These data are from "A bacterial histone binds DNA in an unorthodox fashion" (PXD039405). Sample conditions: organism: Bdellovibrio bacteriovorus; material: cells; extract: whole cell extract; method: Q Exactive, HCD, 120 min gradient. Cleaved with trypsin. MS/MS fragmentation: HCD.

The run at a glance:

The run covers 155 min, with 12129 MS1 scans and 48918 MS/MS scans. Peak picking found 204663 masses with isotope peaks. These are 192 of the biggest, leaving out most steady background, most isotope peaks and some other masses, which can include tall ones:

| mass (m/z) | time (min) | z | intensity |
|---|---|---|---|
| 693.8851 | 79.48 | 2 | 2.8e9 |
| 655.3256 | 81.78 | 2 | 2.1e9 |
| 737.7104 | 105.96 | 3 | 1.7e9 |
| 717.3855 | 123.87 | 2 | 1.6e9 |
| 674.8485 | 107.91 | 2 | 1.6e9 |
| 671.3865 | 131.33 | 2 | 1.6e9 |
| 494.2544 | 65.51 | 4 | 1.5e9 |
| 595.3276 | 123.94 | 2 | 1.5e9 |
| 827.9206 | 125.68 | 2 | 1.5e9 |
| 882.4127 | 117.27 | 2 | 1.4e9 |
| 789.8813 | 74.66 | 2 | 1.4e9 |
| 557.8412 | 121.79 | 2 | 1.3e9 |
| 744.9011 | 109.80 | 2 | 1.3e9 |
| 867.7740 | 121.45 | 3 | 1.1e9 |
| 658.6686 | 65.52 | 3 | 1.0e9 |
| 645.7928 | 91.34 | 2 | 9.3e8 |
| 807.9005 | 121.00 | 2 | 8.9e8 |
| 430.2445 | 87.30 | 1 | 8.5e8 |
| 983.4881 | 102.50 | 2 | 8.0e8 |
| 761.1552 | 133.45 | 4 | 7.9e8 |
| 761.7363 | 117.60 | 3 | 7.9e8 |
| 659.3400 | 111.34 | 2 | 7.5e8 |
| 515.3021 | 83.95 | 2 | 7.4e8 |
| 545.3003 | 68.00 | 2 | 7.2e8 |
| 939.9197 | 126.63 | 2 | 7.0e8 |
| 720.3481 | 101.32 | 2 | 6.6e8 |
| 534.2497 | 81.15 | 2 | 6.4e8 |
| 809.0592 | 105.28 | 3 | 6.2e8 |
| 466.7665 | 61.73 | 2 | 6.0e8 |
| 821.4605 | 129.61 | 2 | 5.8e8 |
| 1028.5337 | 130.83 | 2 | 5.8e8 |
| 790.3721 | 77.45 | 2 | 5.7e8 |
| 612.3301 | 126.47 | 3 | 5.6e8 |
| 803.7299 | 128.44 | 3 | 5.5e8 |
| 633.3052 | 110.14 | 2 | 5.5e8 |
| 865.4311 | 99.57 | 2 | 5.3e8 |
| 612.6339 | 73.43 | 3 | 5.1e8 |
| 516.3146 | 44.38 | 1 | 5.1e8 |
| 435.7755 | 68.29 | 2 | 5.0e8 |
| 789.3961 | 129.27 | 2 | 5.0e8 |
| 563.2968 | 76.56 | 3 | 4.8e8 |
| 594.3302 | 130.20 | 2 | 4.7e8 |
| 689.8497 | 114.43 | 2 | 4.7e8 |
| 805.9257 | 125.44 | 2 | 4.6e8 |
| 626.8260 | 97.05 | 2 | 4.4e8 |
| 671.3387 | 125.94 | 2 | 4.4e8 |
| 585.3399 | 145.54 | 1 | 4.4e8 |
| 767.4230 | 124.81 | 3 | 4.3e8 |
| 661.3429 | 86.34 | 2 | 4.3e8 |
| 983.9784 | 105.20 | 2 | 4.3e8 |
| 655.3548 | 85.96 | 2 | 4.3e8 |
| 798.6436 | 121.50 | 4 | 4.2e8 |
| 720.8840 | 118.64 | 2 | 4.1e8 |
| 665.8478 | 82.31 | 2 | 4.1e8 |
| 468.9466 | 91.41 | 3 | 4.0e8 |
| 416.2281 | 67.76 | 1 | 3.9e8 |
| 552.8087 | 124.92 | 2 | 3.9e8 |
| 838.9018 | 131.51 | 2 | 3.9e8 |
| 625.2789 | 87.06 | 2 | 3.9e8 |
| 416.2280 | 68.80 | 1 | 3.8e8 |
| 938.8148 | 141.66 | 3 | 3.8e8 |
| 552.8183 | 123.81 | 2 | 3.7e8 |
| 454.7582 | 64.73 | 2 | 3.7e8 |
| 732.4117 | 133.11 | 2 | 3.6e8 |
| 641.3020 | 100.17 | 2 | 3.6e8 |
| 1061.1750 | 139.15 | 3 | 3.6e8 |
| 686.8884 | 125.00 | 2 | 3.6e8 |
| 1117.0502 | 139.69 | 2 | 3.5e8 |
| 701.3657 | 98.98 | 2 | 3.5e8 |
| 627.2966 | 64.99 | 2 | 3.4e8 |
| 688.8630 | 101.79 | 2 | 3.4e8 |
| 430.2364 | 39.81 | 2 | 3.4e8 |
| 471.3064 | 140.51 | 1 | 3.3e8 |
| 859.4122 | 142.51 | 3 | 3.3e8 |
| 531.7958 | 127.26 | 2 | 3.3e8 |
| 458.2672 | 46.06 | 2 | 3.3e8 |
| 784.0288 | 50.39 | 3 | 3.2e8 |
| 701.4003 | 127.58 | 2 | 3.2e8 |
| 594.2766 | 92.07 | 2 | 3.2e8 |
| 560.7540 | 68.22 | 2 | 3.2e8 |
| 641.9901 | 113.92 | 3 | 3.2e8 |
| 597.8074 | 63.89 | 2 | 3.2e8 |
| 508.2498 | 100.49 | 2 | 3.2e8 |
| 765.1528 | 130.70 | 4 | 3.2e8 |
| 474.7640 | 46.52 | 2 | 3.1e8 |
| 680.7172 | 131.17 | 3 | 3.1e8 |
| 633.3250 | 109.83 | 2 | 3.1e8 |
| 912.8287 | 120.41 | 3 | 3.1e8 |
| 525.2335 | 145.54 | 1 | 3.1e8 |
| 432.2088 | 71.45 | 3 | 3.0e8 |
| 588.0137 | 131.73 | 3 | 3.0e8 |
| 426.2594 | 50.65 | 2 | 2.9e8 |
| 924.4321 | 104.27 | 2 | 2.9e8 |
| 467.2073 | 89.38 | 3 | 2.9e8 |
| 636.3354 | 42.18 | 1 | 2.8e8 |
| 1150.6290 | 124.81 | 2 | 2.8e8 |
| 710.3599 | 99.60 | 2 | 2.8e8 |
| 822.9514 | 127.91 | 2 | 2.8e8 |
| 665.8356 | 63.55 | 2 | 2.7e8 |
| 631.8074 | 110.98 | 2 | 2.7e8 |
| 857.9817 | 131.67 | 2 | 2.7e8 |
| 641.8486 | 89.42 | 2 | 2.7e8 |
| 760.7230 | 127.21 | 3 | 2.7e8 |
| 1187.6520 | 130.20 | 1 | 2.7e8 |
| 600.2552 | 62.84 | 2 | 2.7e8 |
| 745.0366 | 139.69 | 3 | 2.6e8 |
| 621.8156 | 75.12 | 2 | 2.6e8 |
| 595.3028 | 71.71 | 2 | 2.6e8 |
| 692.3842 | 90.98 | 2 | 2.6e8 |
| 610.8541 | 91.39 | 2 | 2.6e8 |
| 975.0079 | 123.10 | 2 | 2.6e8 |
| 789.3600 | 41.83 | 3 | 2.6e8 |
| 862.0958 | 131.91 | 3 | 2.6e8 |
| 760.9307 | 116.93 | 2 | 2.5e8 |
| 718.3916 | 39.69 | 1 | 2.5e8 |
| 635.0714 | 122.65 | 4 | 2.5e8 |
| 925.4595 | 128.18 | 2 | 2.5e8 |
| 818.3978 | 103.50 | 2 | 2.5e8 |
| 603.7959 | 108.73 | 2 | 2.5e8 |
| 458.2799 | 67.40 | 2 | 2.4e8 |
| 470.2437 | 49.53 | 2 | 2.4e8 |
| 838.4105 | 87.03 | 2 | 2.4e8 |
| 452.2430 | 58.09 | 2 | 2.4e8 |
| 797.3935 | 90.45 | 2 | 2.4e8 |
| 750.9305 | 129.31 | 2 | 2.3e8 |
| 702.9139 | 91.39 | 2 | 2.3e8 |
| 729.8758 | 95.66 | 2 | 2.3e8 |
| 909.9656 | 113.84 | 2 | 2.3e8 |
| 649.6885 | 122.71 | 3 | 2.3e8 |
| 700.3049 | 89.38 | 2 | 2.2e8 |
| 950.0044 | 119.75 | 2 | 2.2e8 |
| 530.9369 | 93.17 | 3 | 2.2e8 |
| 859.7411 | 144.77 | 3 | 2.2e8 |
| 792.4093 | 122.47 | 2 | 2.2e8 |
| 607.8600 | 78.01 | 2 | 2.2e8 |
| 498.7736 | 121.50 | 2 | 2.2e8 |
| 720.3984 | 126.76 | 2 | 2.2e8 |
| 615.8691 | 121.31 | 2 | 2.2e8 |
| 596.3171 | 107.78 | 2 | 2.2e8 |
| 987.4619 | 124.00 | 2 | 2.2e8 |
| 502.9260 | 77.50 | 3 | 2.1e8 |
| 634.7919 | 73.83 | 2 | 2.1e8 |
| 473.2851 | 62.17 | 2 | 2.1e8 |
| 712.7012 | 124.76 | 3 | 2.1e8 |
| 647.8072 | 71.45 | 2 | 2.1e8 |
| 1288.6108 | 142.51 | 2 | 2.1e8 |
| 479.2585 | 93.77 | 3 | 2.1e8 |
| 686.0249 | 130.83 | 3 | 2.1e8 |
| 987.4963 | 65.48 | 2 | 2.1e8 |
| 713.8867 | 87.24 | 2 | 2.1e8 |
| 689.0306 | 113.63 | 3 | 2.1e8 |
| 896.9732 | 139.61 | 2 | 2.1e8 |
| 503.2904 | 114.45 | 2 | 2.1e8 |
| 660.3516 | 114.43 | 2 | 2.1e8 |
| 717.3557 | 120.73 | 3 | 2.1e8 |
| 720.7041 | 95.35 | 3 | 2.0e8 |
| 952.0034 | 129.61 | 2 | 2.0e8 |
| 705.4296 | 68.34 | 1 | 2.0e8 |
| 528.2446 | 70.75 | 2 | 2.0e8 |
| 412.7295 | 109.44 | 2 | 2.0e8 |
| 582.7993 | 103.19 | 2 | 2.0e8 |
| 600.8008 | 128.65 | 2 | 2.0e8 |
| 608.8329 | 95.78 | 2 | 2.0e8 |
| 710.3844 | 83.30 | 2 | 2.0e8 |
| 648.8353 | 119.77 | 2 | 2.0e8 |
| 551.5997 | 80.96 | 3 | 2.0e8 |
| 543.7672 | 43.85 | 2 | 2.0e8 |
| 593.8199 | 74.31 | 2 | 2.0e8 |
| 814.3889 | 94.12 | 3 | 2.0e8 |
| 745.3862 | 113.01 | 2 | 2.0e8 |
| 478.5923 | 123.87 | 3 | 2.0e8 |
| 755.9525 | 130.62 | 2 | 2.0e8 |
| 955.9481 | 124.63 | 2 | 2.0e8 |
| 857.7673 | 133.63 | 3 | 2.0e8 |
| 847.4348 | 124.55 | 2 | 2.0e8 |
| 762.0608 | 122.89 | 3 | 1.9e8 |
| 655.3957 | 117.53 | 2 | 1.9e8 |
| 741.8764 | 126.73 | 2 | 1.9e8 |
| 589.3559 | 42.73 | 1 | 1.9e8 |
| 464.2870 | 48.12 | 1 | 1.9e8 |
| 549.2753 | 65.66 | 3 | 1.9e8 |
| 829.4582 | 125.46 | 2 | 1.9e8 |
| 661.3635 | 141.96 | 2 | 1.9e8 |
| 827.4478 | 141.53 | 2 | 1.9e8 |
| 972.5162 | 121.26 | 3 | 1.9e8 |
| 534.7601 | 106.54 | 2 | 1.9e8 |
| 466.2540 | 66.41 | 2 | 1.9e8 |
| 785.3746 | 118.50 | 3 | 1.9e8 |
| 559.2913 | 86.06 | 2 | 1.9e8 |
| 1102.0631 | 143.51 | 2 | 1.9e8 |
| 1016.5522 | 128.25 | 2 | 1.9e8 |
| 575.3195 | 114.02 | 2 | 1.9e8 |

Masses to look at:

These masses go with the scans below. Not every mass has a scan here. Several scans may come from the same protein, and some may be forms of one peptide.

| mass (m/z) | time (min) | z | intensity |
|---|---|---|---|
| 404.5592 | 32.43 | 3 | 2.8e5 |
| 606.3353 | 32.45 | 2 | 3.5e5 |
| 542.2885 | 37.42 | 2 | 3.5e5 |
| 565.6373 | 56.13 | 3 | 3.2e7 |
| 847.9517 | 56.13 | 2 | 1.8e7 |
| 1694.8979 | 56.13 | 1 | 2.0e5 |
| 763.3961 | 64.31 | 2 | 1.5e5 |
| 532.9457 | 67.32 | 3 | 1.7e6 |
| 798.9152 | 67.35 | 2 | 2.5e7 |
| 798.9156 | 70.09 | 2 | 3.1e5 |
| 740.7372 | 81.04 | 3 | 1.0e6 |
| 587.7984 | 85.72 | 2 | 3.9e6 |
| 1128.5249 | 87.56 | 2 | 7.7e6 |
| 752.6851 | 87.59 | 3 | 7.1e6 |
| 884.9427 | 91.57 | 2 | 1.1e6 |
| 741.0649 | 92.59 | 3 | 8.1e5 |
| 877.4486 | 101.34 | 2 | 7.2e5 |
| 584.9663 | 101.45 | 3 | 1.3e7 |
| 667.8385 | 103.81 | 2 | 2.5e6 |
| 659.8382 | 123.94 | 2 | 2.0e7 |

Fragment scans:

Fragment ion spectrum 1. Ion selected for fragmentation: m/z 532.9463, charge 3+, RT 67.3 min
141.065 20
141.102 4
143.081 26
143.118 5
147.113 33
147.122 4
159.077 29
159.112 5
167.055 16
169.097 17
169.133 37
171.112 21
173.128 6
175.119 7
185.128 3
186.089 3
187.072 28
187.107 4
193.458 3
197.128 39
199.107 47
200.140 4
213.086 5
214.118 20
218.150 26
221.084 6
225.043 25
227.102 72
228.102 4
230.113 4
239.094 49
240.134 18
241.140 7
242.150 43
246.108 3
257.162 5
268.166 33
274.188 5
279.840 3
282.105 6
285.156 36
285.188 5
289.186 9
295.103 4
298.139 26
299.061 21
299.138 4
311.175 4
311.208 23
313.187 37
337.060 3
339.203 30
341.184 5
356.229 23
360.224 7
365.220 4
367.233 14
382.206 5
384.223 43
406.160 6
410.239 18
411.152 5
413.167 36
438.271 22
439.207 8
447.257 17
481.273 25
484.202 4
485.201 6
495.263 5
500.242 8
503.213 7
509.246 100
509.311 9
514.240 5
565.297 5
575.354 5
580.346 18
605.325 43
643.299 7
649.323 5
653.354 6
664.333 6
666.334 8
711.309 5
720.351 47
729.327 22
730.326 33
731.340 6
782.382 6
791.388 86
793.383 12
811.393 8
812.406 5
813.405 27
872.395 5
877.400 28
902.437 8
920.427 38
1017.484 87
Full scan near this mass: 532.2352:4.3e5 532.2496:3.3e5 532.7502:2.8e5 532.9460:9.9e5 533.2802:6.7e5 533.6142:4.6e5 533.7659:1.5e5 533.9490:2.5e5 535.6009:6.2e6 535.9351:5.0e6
Annotated peaks: {"143.081": "b2", "147.113": "y1", "200.140": "y2-18", "214.118": "internal AAA", "218.150": "y2", "230.113": "internal SAA", "240.134": "internal AAP", "242.150": "b3", "246.108": "internal ASS", "268.166": "internal APV", "289.186": "y3", "298.139": "internal PEA", "313.187": "b4", "339.203": "internal VAAP", "356.229": "a5", "360.224": "y4", "365.220": "internal APVP", "384.223": "b5", "413.167": "internal PEAD", "447.257": "y5", "481.273": "b6", "484.202": "internal PEADA", "500.242": "y11-18^2", "509.246": "y11^2", "580.346": "b7", "605.325": "y7", "720.351": "y8", "791.388": "y9", "920.427": "y10", "1017.484": "y11"}
Candidates, best first:
- AAVAAPVPEADASSAAAK: firm
From: Translation initiation factor IF-2 (infB, Q6MMS6)

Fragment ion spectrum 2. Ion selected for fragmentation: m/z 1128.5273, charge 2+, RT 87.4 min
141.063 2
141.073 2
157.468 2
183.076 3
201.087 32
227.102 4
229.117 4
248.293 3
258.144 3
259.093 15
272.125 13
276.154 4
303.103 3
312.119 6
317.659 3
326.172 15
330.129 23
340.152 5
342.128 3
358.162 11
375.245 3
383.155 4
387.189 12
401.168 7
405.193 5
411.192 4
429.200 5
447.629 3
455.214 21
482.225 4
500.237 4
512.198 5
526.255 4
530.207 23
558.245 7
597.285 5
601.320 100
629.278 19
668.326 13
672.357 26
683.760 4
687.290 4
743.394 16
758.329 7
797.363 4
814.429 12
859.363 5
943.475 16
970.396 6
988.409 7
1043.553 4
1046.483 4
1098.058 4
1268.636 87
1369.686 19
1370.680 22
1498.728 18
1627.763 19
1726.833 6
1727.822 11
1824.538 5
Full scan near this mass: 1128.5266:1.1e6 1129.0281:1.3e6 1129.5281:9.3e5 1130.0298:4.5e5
Annotated peaks: {"183.076": "b2-18", "201.087": "b2", "227.102": "internal PE", "229.117": "internal EV", "258.144": "y2-18", "259.093": "internal EE", "272.125": "b3", "276.154": "y2", "312.119": "internal EAE-18", "326.172": "internal PEV", "330.129": "internal EAE", "340.152": "internal EEV-18", "358.162": "internal EEV", "383.155": "b4-18", "387.189": "y3-18", "401.168": "b4", "405.193": "y3", "429.200": "internal AEEV", "455.214": "internal PEVE", "512.198": "b5-18", "526.255": "internal PEVEA", "530.207": "b5", "597.285": "internal PEVEAA", "601.320": "y5", "629.278": "b6", "672.357": "y6", "743.394": "y7", "758.329": "b7", "814.429": "y8", "943.475": "y9", "970.396": "b9-18", "988.409": "b9", "1268.636": "y12", "1369.686": "y13", "1370.680": "y13 iso1", "1498.728": "y14", "1627.763": "y15", "1726.833": "y16", "1727.822": "y16 iso1"}
Candidates, best first:
- AEAEEVEETPEVEAAAPVEEK: firm
From: Translation initiation factor IF-2 (infB, Q6MMS6)

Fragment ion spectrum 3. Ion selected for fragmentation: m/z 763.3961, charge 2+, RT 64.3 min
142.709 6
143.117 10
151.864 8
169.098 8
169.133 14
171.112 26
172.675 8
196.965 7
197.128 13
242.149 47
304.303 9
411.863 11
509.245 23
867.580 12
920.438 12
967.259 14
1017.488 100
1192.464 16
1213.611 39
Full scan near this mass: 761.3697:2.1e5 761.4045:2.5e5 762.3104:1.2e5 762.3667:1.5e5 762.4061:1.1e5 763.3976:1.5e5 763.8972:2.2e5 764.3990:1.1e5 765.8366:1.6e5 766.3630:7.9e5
Compared with scan 1, the neutral mass is about 71.04 Da lighter. The peaks in common include that scan's y10, y11 and y11^2. Moved by the same mass: scan 1's b3 to 171.112 (b2 here), b4 to 242.149 (b3 here).
Annotated peaks: {"143.117": "a2", "169.098": "internal AP", "169.133": "internal PV-28", "171.112": "b2", "197.128": "internal PV", "242.149": "b3", "509.245": "y11^2", "920.438": "y10", "1017.488": "y11", "1213.611": "y13"}
Candidates, best first:
- AVAAPVPEADASSAAAK: good
From: Translation initiation factor IF-2 (infB, Q6MMS6)

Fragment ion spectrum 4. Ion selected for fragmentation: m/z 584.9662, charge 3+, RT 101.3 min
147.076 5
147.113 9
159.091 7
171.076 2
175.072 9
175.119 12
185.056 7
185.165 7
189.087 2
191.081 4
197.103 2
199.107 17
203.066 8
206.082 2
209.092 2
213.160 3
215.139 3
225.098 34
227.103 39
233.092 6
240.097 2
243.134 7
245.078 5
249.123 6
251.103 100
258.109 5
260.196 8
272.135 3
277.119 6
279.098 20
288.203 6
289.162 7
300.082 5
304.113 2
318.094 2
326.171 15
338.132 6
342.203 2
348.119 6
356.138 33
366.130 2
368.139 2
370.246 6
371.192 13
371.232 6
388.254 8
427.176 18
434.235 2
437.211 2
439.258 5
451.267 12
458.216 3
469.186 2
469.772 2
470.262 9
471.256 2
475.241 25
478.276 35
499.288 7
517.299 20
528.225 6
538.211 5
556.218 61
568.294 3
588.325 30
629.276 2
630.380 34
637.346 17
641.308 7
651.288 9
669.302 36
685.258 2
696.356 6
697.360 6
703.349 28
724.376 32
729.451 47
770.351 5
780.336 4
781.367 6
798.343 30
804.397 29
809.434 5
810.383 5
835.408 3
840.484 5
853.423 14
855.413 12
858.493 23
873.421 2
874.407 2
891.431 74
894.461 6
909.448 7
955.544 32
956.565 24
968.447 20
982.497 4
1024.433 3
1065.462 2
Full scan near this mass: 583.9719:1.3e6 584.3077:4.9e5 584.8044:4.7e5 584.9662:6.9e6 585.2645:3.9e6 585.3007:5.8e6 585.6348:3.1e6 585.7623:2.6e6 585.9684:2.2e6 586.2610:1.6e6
Annotated peaks: {"147.113": "y1", "197.103": "a2", "225.098": "b2", "260.196": "y2", "326.171": "internal PEV", "338.132": "b3-18", "342.203": "internal EVL", "356.138": "b3", "370.246": "y3-18", "371.192": "internal LEQ", "371.232": "y3-17", "388.254": "y3", "427.176": "b4", "439.258": "internal PEVL", "469.186": "internal HMAE", "470.262": "internal VLEQ", "478.276": "y8^2", "499.288": "y4-18", "517.299": "y4", "528.225": "a5", "538.211": "b5-18", "556.218": "b5", "568.294": "internal PEVLE", "630.380": "y5", "641.308": "a6", "651.288": "b6-18", "669.302": "b6", "696.356": "internal PEVLEQ", "729.451": "y6", "770.351": "a7", "780.336": "b7-18", "798.343": "b7", "840.484": "y7-18", "858.493": "y7", "955.544": "y8", "1024.433": "b9"}
Candidates, best first:
- SHMAELEPEVLEQIK: firm
From: Translation initiation factor IF-2 (infB, Q6MMS6)
Probably mixed in: DYSTDIWNR, charge 2, m/z 585.26; its peaks: y1 175.119, b2 279.098, y2 289.162, b3 366.130, y3 475.241, y4 588.325, y5 703.349, y6 804.397, y7 891.431

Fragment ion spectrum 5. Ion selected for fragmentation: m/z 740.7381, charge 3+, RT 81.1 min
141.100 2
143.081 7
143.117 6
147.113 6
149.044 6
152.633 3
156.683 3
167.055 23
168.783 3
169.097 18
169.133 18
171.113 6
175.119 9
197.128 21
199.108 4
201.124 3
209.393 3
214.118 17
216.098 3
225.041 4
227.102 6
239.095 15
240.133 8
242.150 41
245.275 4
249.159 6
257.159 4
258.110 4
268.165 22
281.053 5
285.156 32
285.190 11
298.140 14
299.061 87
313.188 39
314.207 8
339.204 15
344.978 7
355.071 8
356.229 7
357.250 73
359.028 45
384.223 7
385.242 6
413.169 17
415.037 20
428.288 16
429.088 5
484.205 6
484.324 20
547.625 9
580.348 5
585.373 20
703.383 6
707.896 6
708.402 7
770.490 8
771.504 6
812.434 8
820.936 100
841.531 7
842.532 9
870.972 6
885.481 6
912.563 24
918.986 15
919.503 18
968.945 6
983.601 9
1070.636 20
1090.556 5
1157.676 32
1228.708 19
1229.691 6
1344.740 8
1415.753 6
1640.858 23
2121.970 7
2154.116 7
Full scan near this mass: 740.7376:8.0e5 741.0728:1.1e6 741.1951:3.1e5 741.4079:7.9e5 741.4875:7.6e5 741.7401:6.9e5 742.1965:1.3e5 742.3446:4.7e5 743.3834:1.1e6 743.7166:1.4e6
Compared with scan 1, the neutral mass is about 623.38 Da heavier. The peaks in common include scan 1's b2, b3, b4, b5 and b7. Shifted by that mass: scan 1's y1 to 770.490 (y6 here), y2 to 841.531 (y7 here), y3 to 912.563 (y8 here), y4 to 983.601 (y9 here), y5 to 1070.636 (y10 here).
Annotated peaks: {"143.081": "b2", "175.119": "y1", "214.118": "internal AAA", "240.133": "internal AAP", "242.150": "b3", "258.110": "internal ADA", "268.165": "internal APV", "285.190": "a4", "298.140": "internal PEA", "313.188": "b4", "339.204": "internal VAAP", "356.229": "a5", "384.223": "b5", "413.169": "internal PEAD", "484.205": "internal PEADA", "484.324": "y4", "580.348": "b7", "585.373": "y5", "707.896": "y14^2", "708.402": "y14^2 iso1", "770.490": "y6", "812.434": "y16-17^2", "820.936": "y16^2", "841.531": "y7", "912.563": "y8", "918.986": "y18^2", "983.601": "y9", "1070.636": "y10", "1157.676": "y11", "1228.708": "y12", "1640.858": "y16"}
Candidates, best first:
- AAVAAPVPEADASSAAAK[Carbamidomethyl]TPVIR: good
From: Translation initiation factor IF-2 (infB, Q6MMS6)

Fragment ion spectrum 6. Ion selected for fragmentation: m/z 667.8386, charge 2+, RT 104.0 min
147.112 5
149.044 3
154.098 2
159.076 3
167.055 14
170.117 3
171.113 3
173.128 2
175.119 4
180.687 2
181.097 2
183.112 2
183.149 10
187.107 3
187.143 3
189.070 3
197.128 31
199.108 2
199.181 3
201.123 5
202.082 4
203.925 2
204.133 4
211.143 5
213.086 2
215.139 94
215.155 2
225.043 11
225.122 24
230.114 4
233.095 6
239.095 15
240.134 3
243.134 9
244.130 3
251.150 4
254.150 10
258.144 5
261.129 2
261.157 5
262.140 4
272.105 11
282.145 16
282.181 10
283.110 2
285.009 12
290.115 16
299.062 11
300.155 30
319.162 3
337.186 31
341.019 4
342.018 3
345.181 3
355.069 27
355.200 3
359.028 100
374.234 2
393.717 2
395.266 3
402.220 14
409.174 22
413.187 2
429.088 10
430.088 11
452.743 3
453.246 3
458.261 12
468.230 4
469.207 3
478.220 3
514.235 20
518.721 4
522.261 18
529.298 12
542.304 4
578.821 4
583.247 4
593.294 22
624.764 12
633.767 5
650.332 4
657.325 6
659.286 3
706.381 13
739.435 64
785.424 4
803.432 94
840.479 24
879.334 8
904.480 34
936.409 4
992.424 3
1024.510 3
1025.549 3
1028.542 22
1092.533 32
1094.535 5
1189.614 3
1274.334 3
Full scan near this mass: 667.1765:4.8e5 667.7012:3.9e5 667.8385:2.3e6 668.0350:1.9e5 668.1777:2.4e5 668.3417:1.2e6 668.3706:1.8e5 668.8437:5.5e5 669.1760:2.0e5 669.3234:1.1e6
Annotated peaks: {"147.112": "y1", "171.113": "internal IG", "181.097": "internal TP-18", "183.149": "internal PL-28", "189.070": "internal GM", "199.108": "internal TP", "211.143": "internal PL", "215.139": "a2", "225.122": "b2-18", "233.095": "internal MT", "243.134": "b2", "244.130": "y2-18", "262.140": "y2", "272.105": "internal GMT-18", "282.145": "b3-18", "282.181": "internal PLA", "290.115": "internal GMT", "300.155": "b3", "345.181": "y6-17^2", "395.266": "internal PLAL", "402.220": "y7^2", "409.174": "y3", "413.187": "b4-18", "452.743": "y8^2", "458.261": "y4-64", "514.235": "b5-18", "522.261": "y4", "529.298": "y5-64", "542.304": "internal PLALM[Oxidation]", "593.294": "y5", "657.325": "internal PLALM[Oxidation]D", "706.381": "y6", "739.435": "y7-64", "785.424": "y7-18", "803.432": "y7", "840.479": "y8-64", "904.480": "y8", "1028.542": "y10-64", "1092.533": "y10"}
Candidates, best first:
- EIGMTPLALM[Oxidation]DK: firm
From: Translation initiation factor IF-2 (infB, Q6MMS6)

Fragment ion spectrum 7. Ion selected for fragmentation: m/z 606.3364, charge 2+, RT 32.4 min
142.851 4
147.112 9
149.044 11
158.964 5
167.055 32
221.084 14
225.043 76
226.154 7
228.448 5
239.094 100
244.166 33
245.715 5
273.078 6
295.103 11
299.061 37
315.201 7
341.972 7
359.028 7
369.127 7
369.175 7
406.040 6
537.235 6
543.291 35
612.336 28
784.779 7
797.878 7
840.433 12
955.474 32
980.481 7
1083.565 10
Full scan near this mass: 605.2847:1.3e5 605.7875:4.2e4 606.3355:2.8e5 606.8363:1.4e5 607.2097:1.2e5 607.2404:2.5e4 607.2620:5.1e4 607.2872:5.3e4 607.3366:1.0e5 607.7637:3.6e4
Annotated peaks: {"147.112": "y1", "226.154": "y2-18", "244.166": "y2", "315.201": "y3", "369.175": "internal PAEA", "612.336": "y6", "840.433": "y8", "955.474": "y9", "1083.565": "y10"}
Candidates, best first:
- KKDEVPAEAPK: firm
From: Translation initiation factor IF-2 (infB, Q6MMS6)

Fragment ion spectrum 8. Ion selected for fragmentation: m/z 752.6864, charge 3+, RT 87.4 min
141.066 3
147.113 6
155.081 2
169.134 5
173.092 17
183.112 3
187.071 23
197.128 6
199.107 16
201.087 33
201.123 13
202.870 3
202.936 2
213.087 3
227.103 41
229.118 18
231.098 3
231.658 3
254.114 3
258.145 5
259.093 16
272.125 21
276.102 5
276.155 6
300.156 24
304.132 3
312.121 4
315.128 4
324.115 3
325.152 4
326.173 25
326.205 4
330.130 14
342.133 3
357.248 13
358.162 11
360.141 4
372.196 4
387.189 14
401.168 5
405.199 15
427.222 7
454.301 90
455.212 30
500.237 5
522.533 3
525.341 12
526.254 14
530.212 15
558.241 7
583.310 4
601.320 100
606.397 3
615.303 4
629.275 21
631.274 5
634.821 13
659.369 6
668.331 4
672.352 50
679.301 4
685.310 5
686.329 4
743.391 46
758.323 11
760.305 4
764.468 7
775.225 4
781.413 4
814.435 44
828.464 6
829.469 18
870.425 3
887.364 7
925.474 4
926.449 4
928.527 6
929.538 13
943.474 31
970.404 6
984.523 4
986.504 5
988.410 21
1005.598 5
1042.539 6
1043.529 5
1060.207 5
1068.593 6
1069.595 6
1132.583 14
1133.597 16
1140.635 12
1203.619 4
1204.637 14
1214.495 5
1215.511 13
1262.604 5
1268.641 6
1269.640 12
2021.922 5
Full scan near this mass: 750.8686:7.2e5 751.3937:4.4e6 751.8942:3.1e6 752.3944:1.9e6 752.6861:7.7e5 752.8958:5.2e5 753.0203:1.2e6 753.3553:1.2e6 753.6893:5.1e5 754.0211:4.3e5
Same neutral mass as scan 2, at another charge and at about the same time. The peaks in common include that scan's y2, y3, y5, y6, y7, y8, y9 and y12.
Annotated peaks: {"147.113": "y1", "169.134": "internal PV-28", "173.092": "a2", "197.128": "internal PV", "199.107": "internal TP", "201.087": "b2", "201.123": "internal EV-28", "213.087": "internal ET-18", "227.103": "internal PE", "229.118": "internal EV", "231.098": "internal ET", "254.114": "b3-18", "258.145": "y2-18", "259.093": "internal EE", "272.125": "b3", "276.155": "y2", "312.121": "internal EAE-18", "326.173": "internal PEV", "330.130": "internal EAE", "358.162": "internal EEV", "360.141": "internal EET", "372.196": "y7^2", "387.189": "y3-18", "401.168": "b4", "405.199": "y3", "427.222": "internal TPEV", "455.212": "internal PEVE", "526.254": "internal PEVEA", "530.212": "b5", "583.310": "y5-18", "601.320": "y5", "629.275": "b6", "634.821": "y12^2", "672.352": "y6", "743.391": "y7", "758.323": "b7", "814.435": "y8", "887.364": "b8", "925.474": "y9-18", "926.449": "y9-17", "943.474": "y9", "970.404": "b9-18", "988.410": "b9", "1042.539": "y10", "1214.495": "b11", "1268.641": "y12"}
Candidates, best first:
- AEAEEVEETPEVEAAAPVEEK: firm
From: Translation initiation factor IF-2 (infB, Q6MMS6)
Probably mixed in: GEIAGM[Oxidation]VGM[Oxidation]VAPPLK, charge 2, m/z 751.40; its peaks: b2 187.071, b3 300.156, y3 357.248, y4 454.301, y5 525.341, y8 828.464

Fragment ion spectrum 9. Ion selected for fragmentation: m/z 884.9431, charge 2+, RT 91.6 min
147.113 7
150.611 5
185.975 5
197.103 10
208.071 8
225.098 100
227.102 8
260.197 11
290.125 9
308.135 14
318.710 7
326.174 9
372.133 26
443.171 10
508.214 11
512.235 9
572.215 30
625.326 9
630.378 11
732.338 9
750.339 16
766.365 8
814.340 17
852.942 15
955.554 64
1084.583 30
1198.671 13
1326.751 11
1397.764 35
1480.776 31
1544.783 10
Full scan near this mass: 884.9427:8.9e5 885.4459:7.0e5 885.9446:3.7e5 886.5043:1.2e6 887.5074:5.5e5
Against scan 4, this peptide measures about 15.99 Da heavier. Shared peaks include scan 4's b2, y1, y2, y5 and y8. Moved by the same mass: that scan's b3 to 372.133, b4 to 443.171, b5 to 572.215, b7 to 814.340.
Annotated peaks: {"147.113": "y1", "197.103": "a2", "225.098": "b2", "227.102": "internal EP", "260.197": "y2", "308.135": "b3-64", "326.174": "internal PEV", "372.133": "b3", "443.171": "b4", "508.214": "b5-64", "572.215": "b5", "630.378": "y5", "750.339": "b7-64", "814.340": "b7", "852.942": "parent-64^2", "955.554": "y8", "1084.583": "y9", "1397.764": "y12", "1544.783": "y13"}
Candidates, best first:
- SHM[Oxidation]AELEPEVLEQIK: firm
From: Translation initiation factor IF-2 (infB, Q6MMS6)

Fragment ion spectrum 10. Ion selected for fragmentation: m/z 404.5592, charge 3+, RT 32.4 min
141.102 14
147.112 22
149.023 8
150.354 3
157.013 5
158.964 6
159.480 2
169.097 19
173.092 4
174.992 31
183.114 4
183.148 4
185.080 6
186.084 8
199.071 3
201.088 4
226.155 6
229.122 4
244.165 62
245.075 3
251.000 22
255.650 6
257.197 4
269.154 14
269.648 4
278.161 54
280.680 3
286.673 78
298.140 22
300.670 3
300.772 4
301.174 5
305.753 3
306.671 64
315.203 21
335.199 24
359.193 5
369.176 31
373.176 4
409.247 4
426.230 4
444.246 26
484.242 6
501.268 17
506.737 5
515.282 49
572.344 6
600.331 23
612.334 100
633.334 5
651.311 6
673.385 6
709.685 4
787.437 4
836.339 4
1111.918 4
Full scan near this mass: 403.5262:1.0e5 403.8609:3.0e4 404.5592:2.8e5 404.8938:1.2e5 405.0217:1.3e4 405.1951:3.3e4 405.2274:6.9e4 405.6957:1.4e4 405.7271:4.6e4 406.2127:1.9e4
The same neutral mass as scan 7, at another charge and at about the same time. Shared peaks include scan 7's y1, y2, y3 and y6.
Annotated peaks: {"141.102": "internal PA-28", "147.112": "y1", "169.097": "internal PA", "173.092": "internal AE-28", "201.088": "internal AE", "226.155": "y2-18", "244.165": "y2", "245.075": "internal DE", "257.197": "b2", "298.140": "internal PAE", "300.670": "b5^2", "306.671": "y6^2", "315.203": "y3", "369.176": "internal PAEA", "426.230": "y4-18", "444.246": "y4", "484.242": "b4-17", "501.268": "b4", "515.282": "y5", "572.344": "a5", "600.331": "b5", "612.334": "y6"}
Candidates, best first:
- KKDEVPAEAPK: firm
From: Translation initiation factor IF-2 (infB, Q6MMS6)

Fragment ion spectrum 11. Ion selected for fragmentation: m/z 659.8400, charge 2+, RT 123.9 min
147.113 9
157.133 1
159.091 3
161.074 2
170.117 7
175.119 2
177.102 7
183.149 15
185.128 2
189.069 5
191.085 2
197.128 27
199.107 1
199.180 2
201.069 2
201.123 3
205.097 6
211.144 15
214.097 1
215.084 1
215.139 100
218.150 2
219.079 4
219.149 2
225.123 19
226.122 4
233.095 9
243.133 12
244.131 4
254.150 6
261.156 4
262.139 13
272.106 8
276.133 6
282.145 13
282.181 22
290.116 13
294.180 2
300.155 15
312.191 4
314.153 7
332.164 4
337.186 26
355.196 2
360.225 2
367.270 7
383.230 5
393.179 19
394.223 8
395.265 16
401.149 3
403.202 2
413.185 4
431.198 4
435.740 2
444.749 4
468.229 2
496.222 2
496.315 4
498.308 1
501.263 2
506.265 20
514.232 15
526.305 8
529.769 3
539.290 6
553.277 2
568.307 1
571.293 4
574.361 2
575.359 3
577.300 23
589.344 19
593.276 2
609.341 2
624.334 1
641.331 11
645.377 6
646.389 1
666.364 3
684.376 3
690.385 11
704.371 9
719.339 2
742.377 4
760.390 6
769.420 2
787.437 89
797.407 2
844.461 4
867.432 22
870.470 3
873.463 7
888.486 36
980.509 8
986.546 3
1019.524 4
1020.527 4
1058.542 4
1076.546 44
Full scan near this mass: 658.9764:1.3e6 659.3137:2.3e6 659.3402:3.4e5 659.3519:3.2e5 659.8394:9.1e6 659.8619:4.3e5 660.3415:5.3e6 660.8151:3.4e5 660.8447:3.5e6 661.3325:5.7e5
Against scan 6, this peptide measures about 16.00 Da lighter. Recurring here: that scan's b2, b3, y1 and y2. Shifted by that mass: that scan's y3 to 393.179, y4 to 506.265, y5 to 577.300, y6 to 690.385, y7 to 787.437.
Annotated peaks: {"147.113": "y1", "157.133": "internal LA-28", "161.074": "internal GM-28", "183.149": "internal PL-28", "185.128": "internal LA", "189.069": "internal GM", "199.107": "internal TP", "211.144": "internal PL", "215.084": "internal MT-18", "215.139": "a2", "225.123": "b2-18", "233.095": "internal MT", "243.133": "b2", "244.131": "y2-18", "262.139": "y2", "272.106": "internal GMT-18", "282.145": "b3-18", "282.181": "internal PLA", "290.116": "internal GMT", "294.180": "internal TPL-18", "300.155": "b3", "312.191": "internal TPL", "337.186": "y6-17^2", "383.230": "internal TPLA", "393.179": "y3", "394.223": "y7^2", "395.265": "internal PLAL", "403.202": "a4", "413.185": "b4-18", "431.198": "b4", "435.740": "y8-18^2", "444.749": "y8^2", "501.263": "y9-18^2", "506.265": "y4", "514.232": "b5-18", "526.305": "internal PLALM", "529.769": "y10-18^2", "577.300": "y5", "641.331": "internal PLALMD", "690.385": "y6", "742.377": "b7", "769.420": "y7-18", "787.437": "y7", "870.470": "y8-18", "888.486": "y8", "1019.524": "y9", "1020.527": "y9 iso1", "1058.542": "y10-18", "1076.546": "y10"}
Candidates, best first:
- EIGMTPLALMDK: firm
From: Translation initiation factor IF-2 (infB, Q6MMS6)

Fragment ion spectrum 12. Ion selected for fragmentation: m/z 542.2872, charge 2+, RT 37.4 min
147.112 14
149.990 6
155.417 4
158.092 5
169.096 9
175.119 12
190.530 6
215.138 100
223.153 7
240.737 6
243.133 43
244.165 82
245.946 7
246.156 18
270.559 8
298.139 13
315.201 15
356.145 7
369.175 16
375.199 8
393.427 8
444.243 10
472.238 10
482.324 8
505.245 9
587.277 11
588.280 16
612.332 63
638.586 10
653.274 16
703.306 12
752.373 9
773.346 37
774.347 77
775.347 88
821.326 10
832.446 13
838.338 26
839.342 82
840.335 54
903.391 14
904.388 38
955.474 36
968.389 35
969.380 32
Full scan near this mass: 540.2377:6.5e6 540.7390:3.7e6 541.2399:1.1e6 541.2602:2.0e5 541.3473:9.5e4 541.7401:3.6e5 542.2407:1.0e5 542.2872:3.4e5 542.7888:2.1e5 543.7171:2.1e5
Against scan 10, the neutral mass is about 128.10 Da lighter. Shared peaks include that scan's y1, y2, y3, y4 and y6. Shifted by that mass: that scan's b5 to 472.238 (b4 here).
Annotated peaks: {"147.112": "y1", "244.165": "y2", "298.139": "internal PAE", "315.201": "y3", "356.145": "b3-17", "369.175": "internal PAEA", "444.243": "y4", "472.238": "b4", "612.332": "y6", "955.474": "y9"}
Candidates, best first:
- KDEVPAEAPK: firm
From: Translation initiation factor IF-2 (infB, Q6MMS6)

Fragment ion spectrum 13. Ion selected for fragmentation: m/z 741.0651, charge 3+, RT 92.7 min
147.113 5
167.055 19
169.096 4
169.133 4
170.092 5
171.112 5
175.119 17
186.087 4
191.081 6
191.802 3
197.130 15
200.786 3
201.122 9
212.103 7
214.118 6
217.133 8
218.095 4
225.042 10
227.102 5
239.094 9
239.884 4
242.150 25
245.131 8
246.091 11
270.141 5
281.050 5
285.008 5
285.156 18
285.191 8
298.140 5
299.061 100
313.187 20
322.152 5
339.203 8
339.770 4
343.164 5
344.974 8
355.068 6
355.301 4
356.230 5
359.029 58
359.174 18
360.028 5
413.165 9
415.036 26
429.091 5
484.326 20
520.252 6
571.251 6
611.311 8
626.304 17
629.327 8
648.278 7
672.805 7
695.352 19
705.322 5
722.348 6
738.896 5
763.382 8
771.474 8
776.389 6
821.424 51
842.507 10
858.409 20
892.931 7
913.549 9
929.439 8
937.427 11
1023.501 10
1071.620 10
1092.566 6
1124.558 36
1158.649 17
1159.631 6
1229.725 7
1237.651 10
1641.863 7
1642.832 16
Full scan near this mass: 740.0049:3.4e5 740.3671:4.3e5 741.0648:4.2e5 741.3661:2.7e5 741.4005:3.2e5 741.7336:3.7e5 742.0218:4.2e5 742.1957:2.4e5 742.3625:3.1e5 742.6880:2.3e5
Annotated peaks: {"175.119": "y1", "214.118": "internal AAA", "242.150": "b3", "285.191": "a4", "298.140": "internal PEA", "313.187": "b4", "339.203": "internal VAAP", "413.165": "internal PEAD", "484.326": "y4", "771.474": "y6", "821.424": "y16^2", "842.507": "y7", "913.549": "y8", "1071.620": "y10", "1158.649": "y11"}
Candidates, best first:
- AAVAAPVPEADASSAAAK[Carboxymethyl]TPVIR: tentative
From: Translation initiation factor IF-2 (infB, Q6MMS6), if the peptide is right

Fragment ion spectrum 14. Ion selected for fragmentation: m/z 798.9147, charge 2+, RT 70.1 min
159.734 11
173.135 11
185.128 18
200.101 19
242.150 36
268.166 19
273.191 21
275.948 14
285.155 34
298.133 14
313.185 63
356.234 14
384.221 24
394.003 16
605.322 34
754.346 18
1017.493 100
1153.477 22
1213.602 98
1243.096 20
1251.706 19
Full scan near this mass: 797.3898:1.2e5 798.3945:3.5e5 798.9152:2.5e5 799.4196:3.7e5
Same neutral mass as scan 1, at another charge, but 3 min later. Shared peaks include scan 1's b3, b4, b5, y7 and y11.
Annotated peaks: {"242.150": "b3", "268.166": "internal APV", "313.185": "b4", "384.221": "b5", "605.322": "y7", "1017.493": "y11", "1213.602": "y13"}
Candidates, best first:
- AAVAAPVPEADASSAAAK: good
From: Translation initiation factor IF-2 (infB, Q6MMS6)

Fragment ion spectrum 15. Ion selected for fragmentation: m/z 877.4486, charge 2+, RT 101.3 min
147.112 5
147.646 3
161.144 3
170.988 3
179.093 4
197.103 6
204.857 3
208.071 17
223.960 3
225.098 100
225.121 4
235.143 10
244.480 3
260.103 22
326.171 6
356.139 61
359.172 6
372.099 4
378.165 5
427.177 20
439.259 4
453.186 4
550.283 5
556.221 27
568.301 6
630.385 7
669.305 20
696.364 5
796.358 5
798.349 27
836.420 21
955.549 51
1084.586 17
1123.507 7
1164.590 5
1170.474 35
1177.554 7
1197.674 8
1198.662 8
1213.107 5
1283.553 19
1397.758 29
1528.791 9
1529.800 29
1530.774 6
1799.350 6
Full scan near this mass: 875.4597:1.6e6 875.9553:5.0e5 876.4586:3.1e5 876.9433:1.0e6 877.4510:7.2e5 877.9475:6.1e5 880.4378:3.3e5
Annotated peaks: {"147.112": "y1", "197.103": "a2", "225.098": "b2", "326.171": "internal PEV", "356.139": "b3", "427.177": "b4", "439.259": "internal PEVL", "556.221": "b5", "568.301": "internal PEVLE", "630.385": "y5", "669.305": "b6", "798.349": "b7", "955.549": "y8", "1084.586": "y9", "1123.507": "b10", "1197.674": "y10", "1397.758": "y12", "1528.791": "y13", "1529.800": "y13 iso1"}
Candidates, best first:
- SHMAELEPEVLEQIK isolated at M+1: firm
From: Translation initiation factor IF-2 (infB, Q6MMS6)

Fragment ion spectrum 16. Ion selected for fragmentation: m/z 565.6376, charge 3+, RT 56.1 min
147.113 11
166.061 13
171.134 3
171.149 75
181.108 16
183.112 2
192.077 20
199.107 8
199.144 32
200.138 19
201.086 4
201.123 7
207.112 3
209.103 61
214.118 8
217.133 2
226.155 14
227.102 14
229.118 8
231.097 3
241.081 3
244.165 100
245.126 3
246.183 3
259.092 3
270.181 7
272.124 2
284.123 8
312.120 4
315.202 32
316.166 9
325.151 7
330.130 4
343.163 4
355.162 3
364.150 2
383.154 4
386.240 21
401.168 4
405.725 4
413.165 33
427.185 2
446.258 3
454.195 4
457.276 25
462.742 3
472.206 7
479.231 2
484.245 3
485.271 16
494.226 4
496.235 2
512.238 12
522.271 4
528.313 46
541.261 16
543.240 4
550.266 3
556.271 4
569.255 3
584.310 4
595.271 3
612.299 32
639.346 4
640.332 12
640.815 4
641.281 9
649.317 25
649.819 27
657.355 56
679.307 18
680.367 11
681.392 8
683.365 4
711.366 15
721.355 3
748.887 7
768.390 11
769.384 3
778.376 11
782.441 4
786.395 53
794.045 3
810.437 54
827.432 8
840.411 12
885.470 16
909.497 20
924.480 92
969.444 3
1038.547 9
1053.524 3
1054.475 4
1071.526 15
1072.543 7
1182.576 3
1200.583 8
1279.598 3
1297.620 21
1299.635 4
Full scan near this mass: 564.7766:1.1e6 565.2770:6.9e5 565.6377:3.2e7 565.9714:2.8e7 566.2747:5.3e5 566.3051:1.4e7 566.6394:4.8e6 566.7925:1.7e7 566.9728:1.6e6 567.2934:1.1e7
Annotated peaks: {"147.113": "y1", "171.149": "a2", "199.107": "internal PE-28", "199.144": "b2", "200.138": "internal AK", "201.086": "internal EA", "201.123": "internal EV-28", "214.118": "internal AAA", "226.155": "y2-18", "227.102": "internal PE", "229.118": "internal EV", "231.097": "internal EE-28", "241.081": "internal EE-18", "244.165": "y2", "259.092": "internal EE", "270.181": "b3", "272.124": "internal EAA", "284.123": "internal PEG", "312.120": "internal EEA-18", "315.202": "y3", "330.130": "internal EEA", "343.163": "internal EAAA", "386.240": "y4", "401.168": "internal EEAA", "405.725": "b8^2", "413.165": "internal PEGE", "457.276": "y5", "512.238": "internal PEGEV", "528.313": "y6", "639.346": "y7-18", "640.332": "y7-17", "641.281": "internal PEGEVE", "649.317": "y13^2", "649.819": "y13^2 iso1", "657.355": "y7", "681.392": "b7", "748.887": "y15^2", "768.390": "y8-18", "782.441": "a8", "786.395": "y8", "810.437": "b8", "885.470": "y9", "909.497": "b9", "1038.547": "b10", "1053.524": "y11-18", "1071.526": "y11", "1182.576": "y12-18", "1200.583": "y12", "1297.620": "y13"}
Candidates, best first:
- VVAKPEGEVEEAAAAPK: firm
From: Translation initiation factor IF-2 (infB, Q6MMS6)

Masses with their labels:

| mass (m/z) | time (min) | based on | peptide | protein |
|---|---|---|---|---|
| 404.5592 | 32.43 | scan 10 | KKDEVPAEAPK | infB |
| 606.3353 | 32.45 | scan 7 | KKDEVPAEAPK | infB |
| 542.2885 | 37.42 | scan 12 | KDEVPAEAPK | infB |
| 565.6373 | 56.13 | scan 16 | VVAKPEGEVEEAAAAPK | infB |
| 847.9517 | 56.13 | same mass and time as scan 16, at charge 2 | VVAKPEGEVEEAAAAPK | infB |
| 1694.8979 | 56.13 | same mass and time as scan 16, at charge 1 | VVAKPEGEVEEAAAAPK | infB |
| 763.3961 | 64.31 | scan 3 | AVAAPVPEADASSAAAK | infB |
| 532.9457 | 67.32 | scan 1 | AAVAAPVPEADASSAAAK | infB |
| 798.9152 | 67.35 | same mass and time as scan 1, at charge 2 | AAVAAPVPEADASSAAAK | infB |
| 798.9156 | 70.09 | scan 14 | AAVAAPVPEADASSAAAK | infB |
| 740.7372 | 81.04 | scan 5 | AAVAAPVPEADASSAAAK[Carbamidomethyl]TPVIR | infB |
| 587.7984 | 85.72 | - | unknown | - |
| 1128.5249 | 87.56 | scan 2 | AEAEEVEETPEVEAAAPVEEK | infB |
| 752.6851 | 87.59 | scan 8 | AEAEEVEETPEVEAAAPVEEK | infB |
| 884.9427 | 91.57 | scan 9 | SHM[Oxidation]AELEPEVLEQIK | infB |
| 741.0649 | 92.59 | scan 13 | AAVAAPVPEADASSAAAK[Carboxymethyl]TPVIR (only a guess) | infB, if the peptide is right |
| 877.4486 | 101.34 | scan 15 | SHMAELEPEVLEQIK isolated at M+1 | infB |
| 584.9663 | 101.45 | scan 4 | SHMAELEPEVLEQIK | infB |
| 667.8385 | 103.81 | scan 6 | EIGMTPLALM[Oxidation]DK | infB |
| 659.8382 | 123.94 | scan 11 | EIGMTPLALMDK | infB |

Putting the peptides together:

- Scans 1, 2, 3, 4, 5, 6, 7, 8, 9, 10, 11, 12, 14, 15 and 16: 9 peptides of Translation initiation factor IF-2 (infB, Q6MMS6). These scans cover residues 12-23, 33-47, 75-97, 99-109, 112-128 and 141-161 of its 975 residues. Scan 13 may belong here too.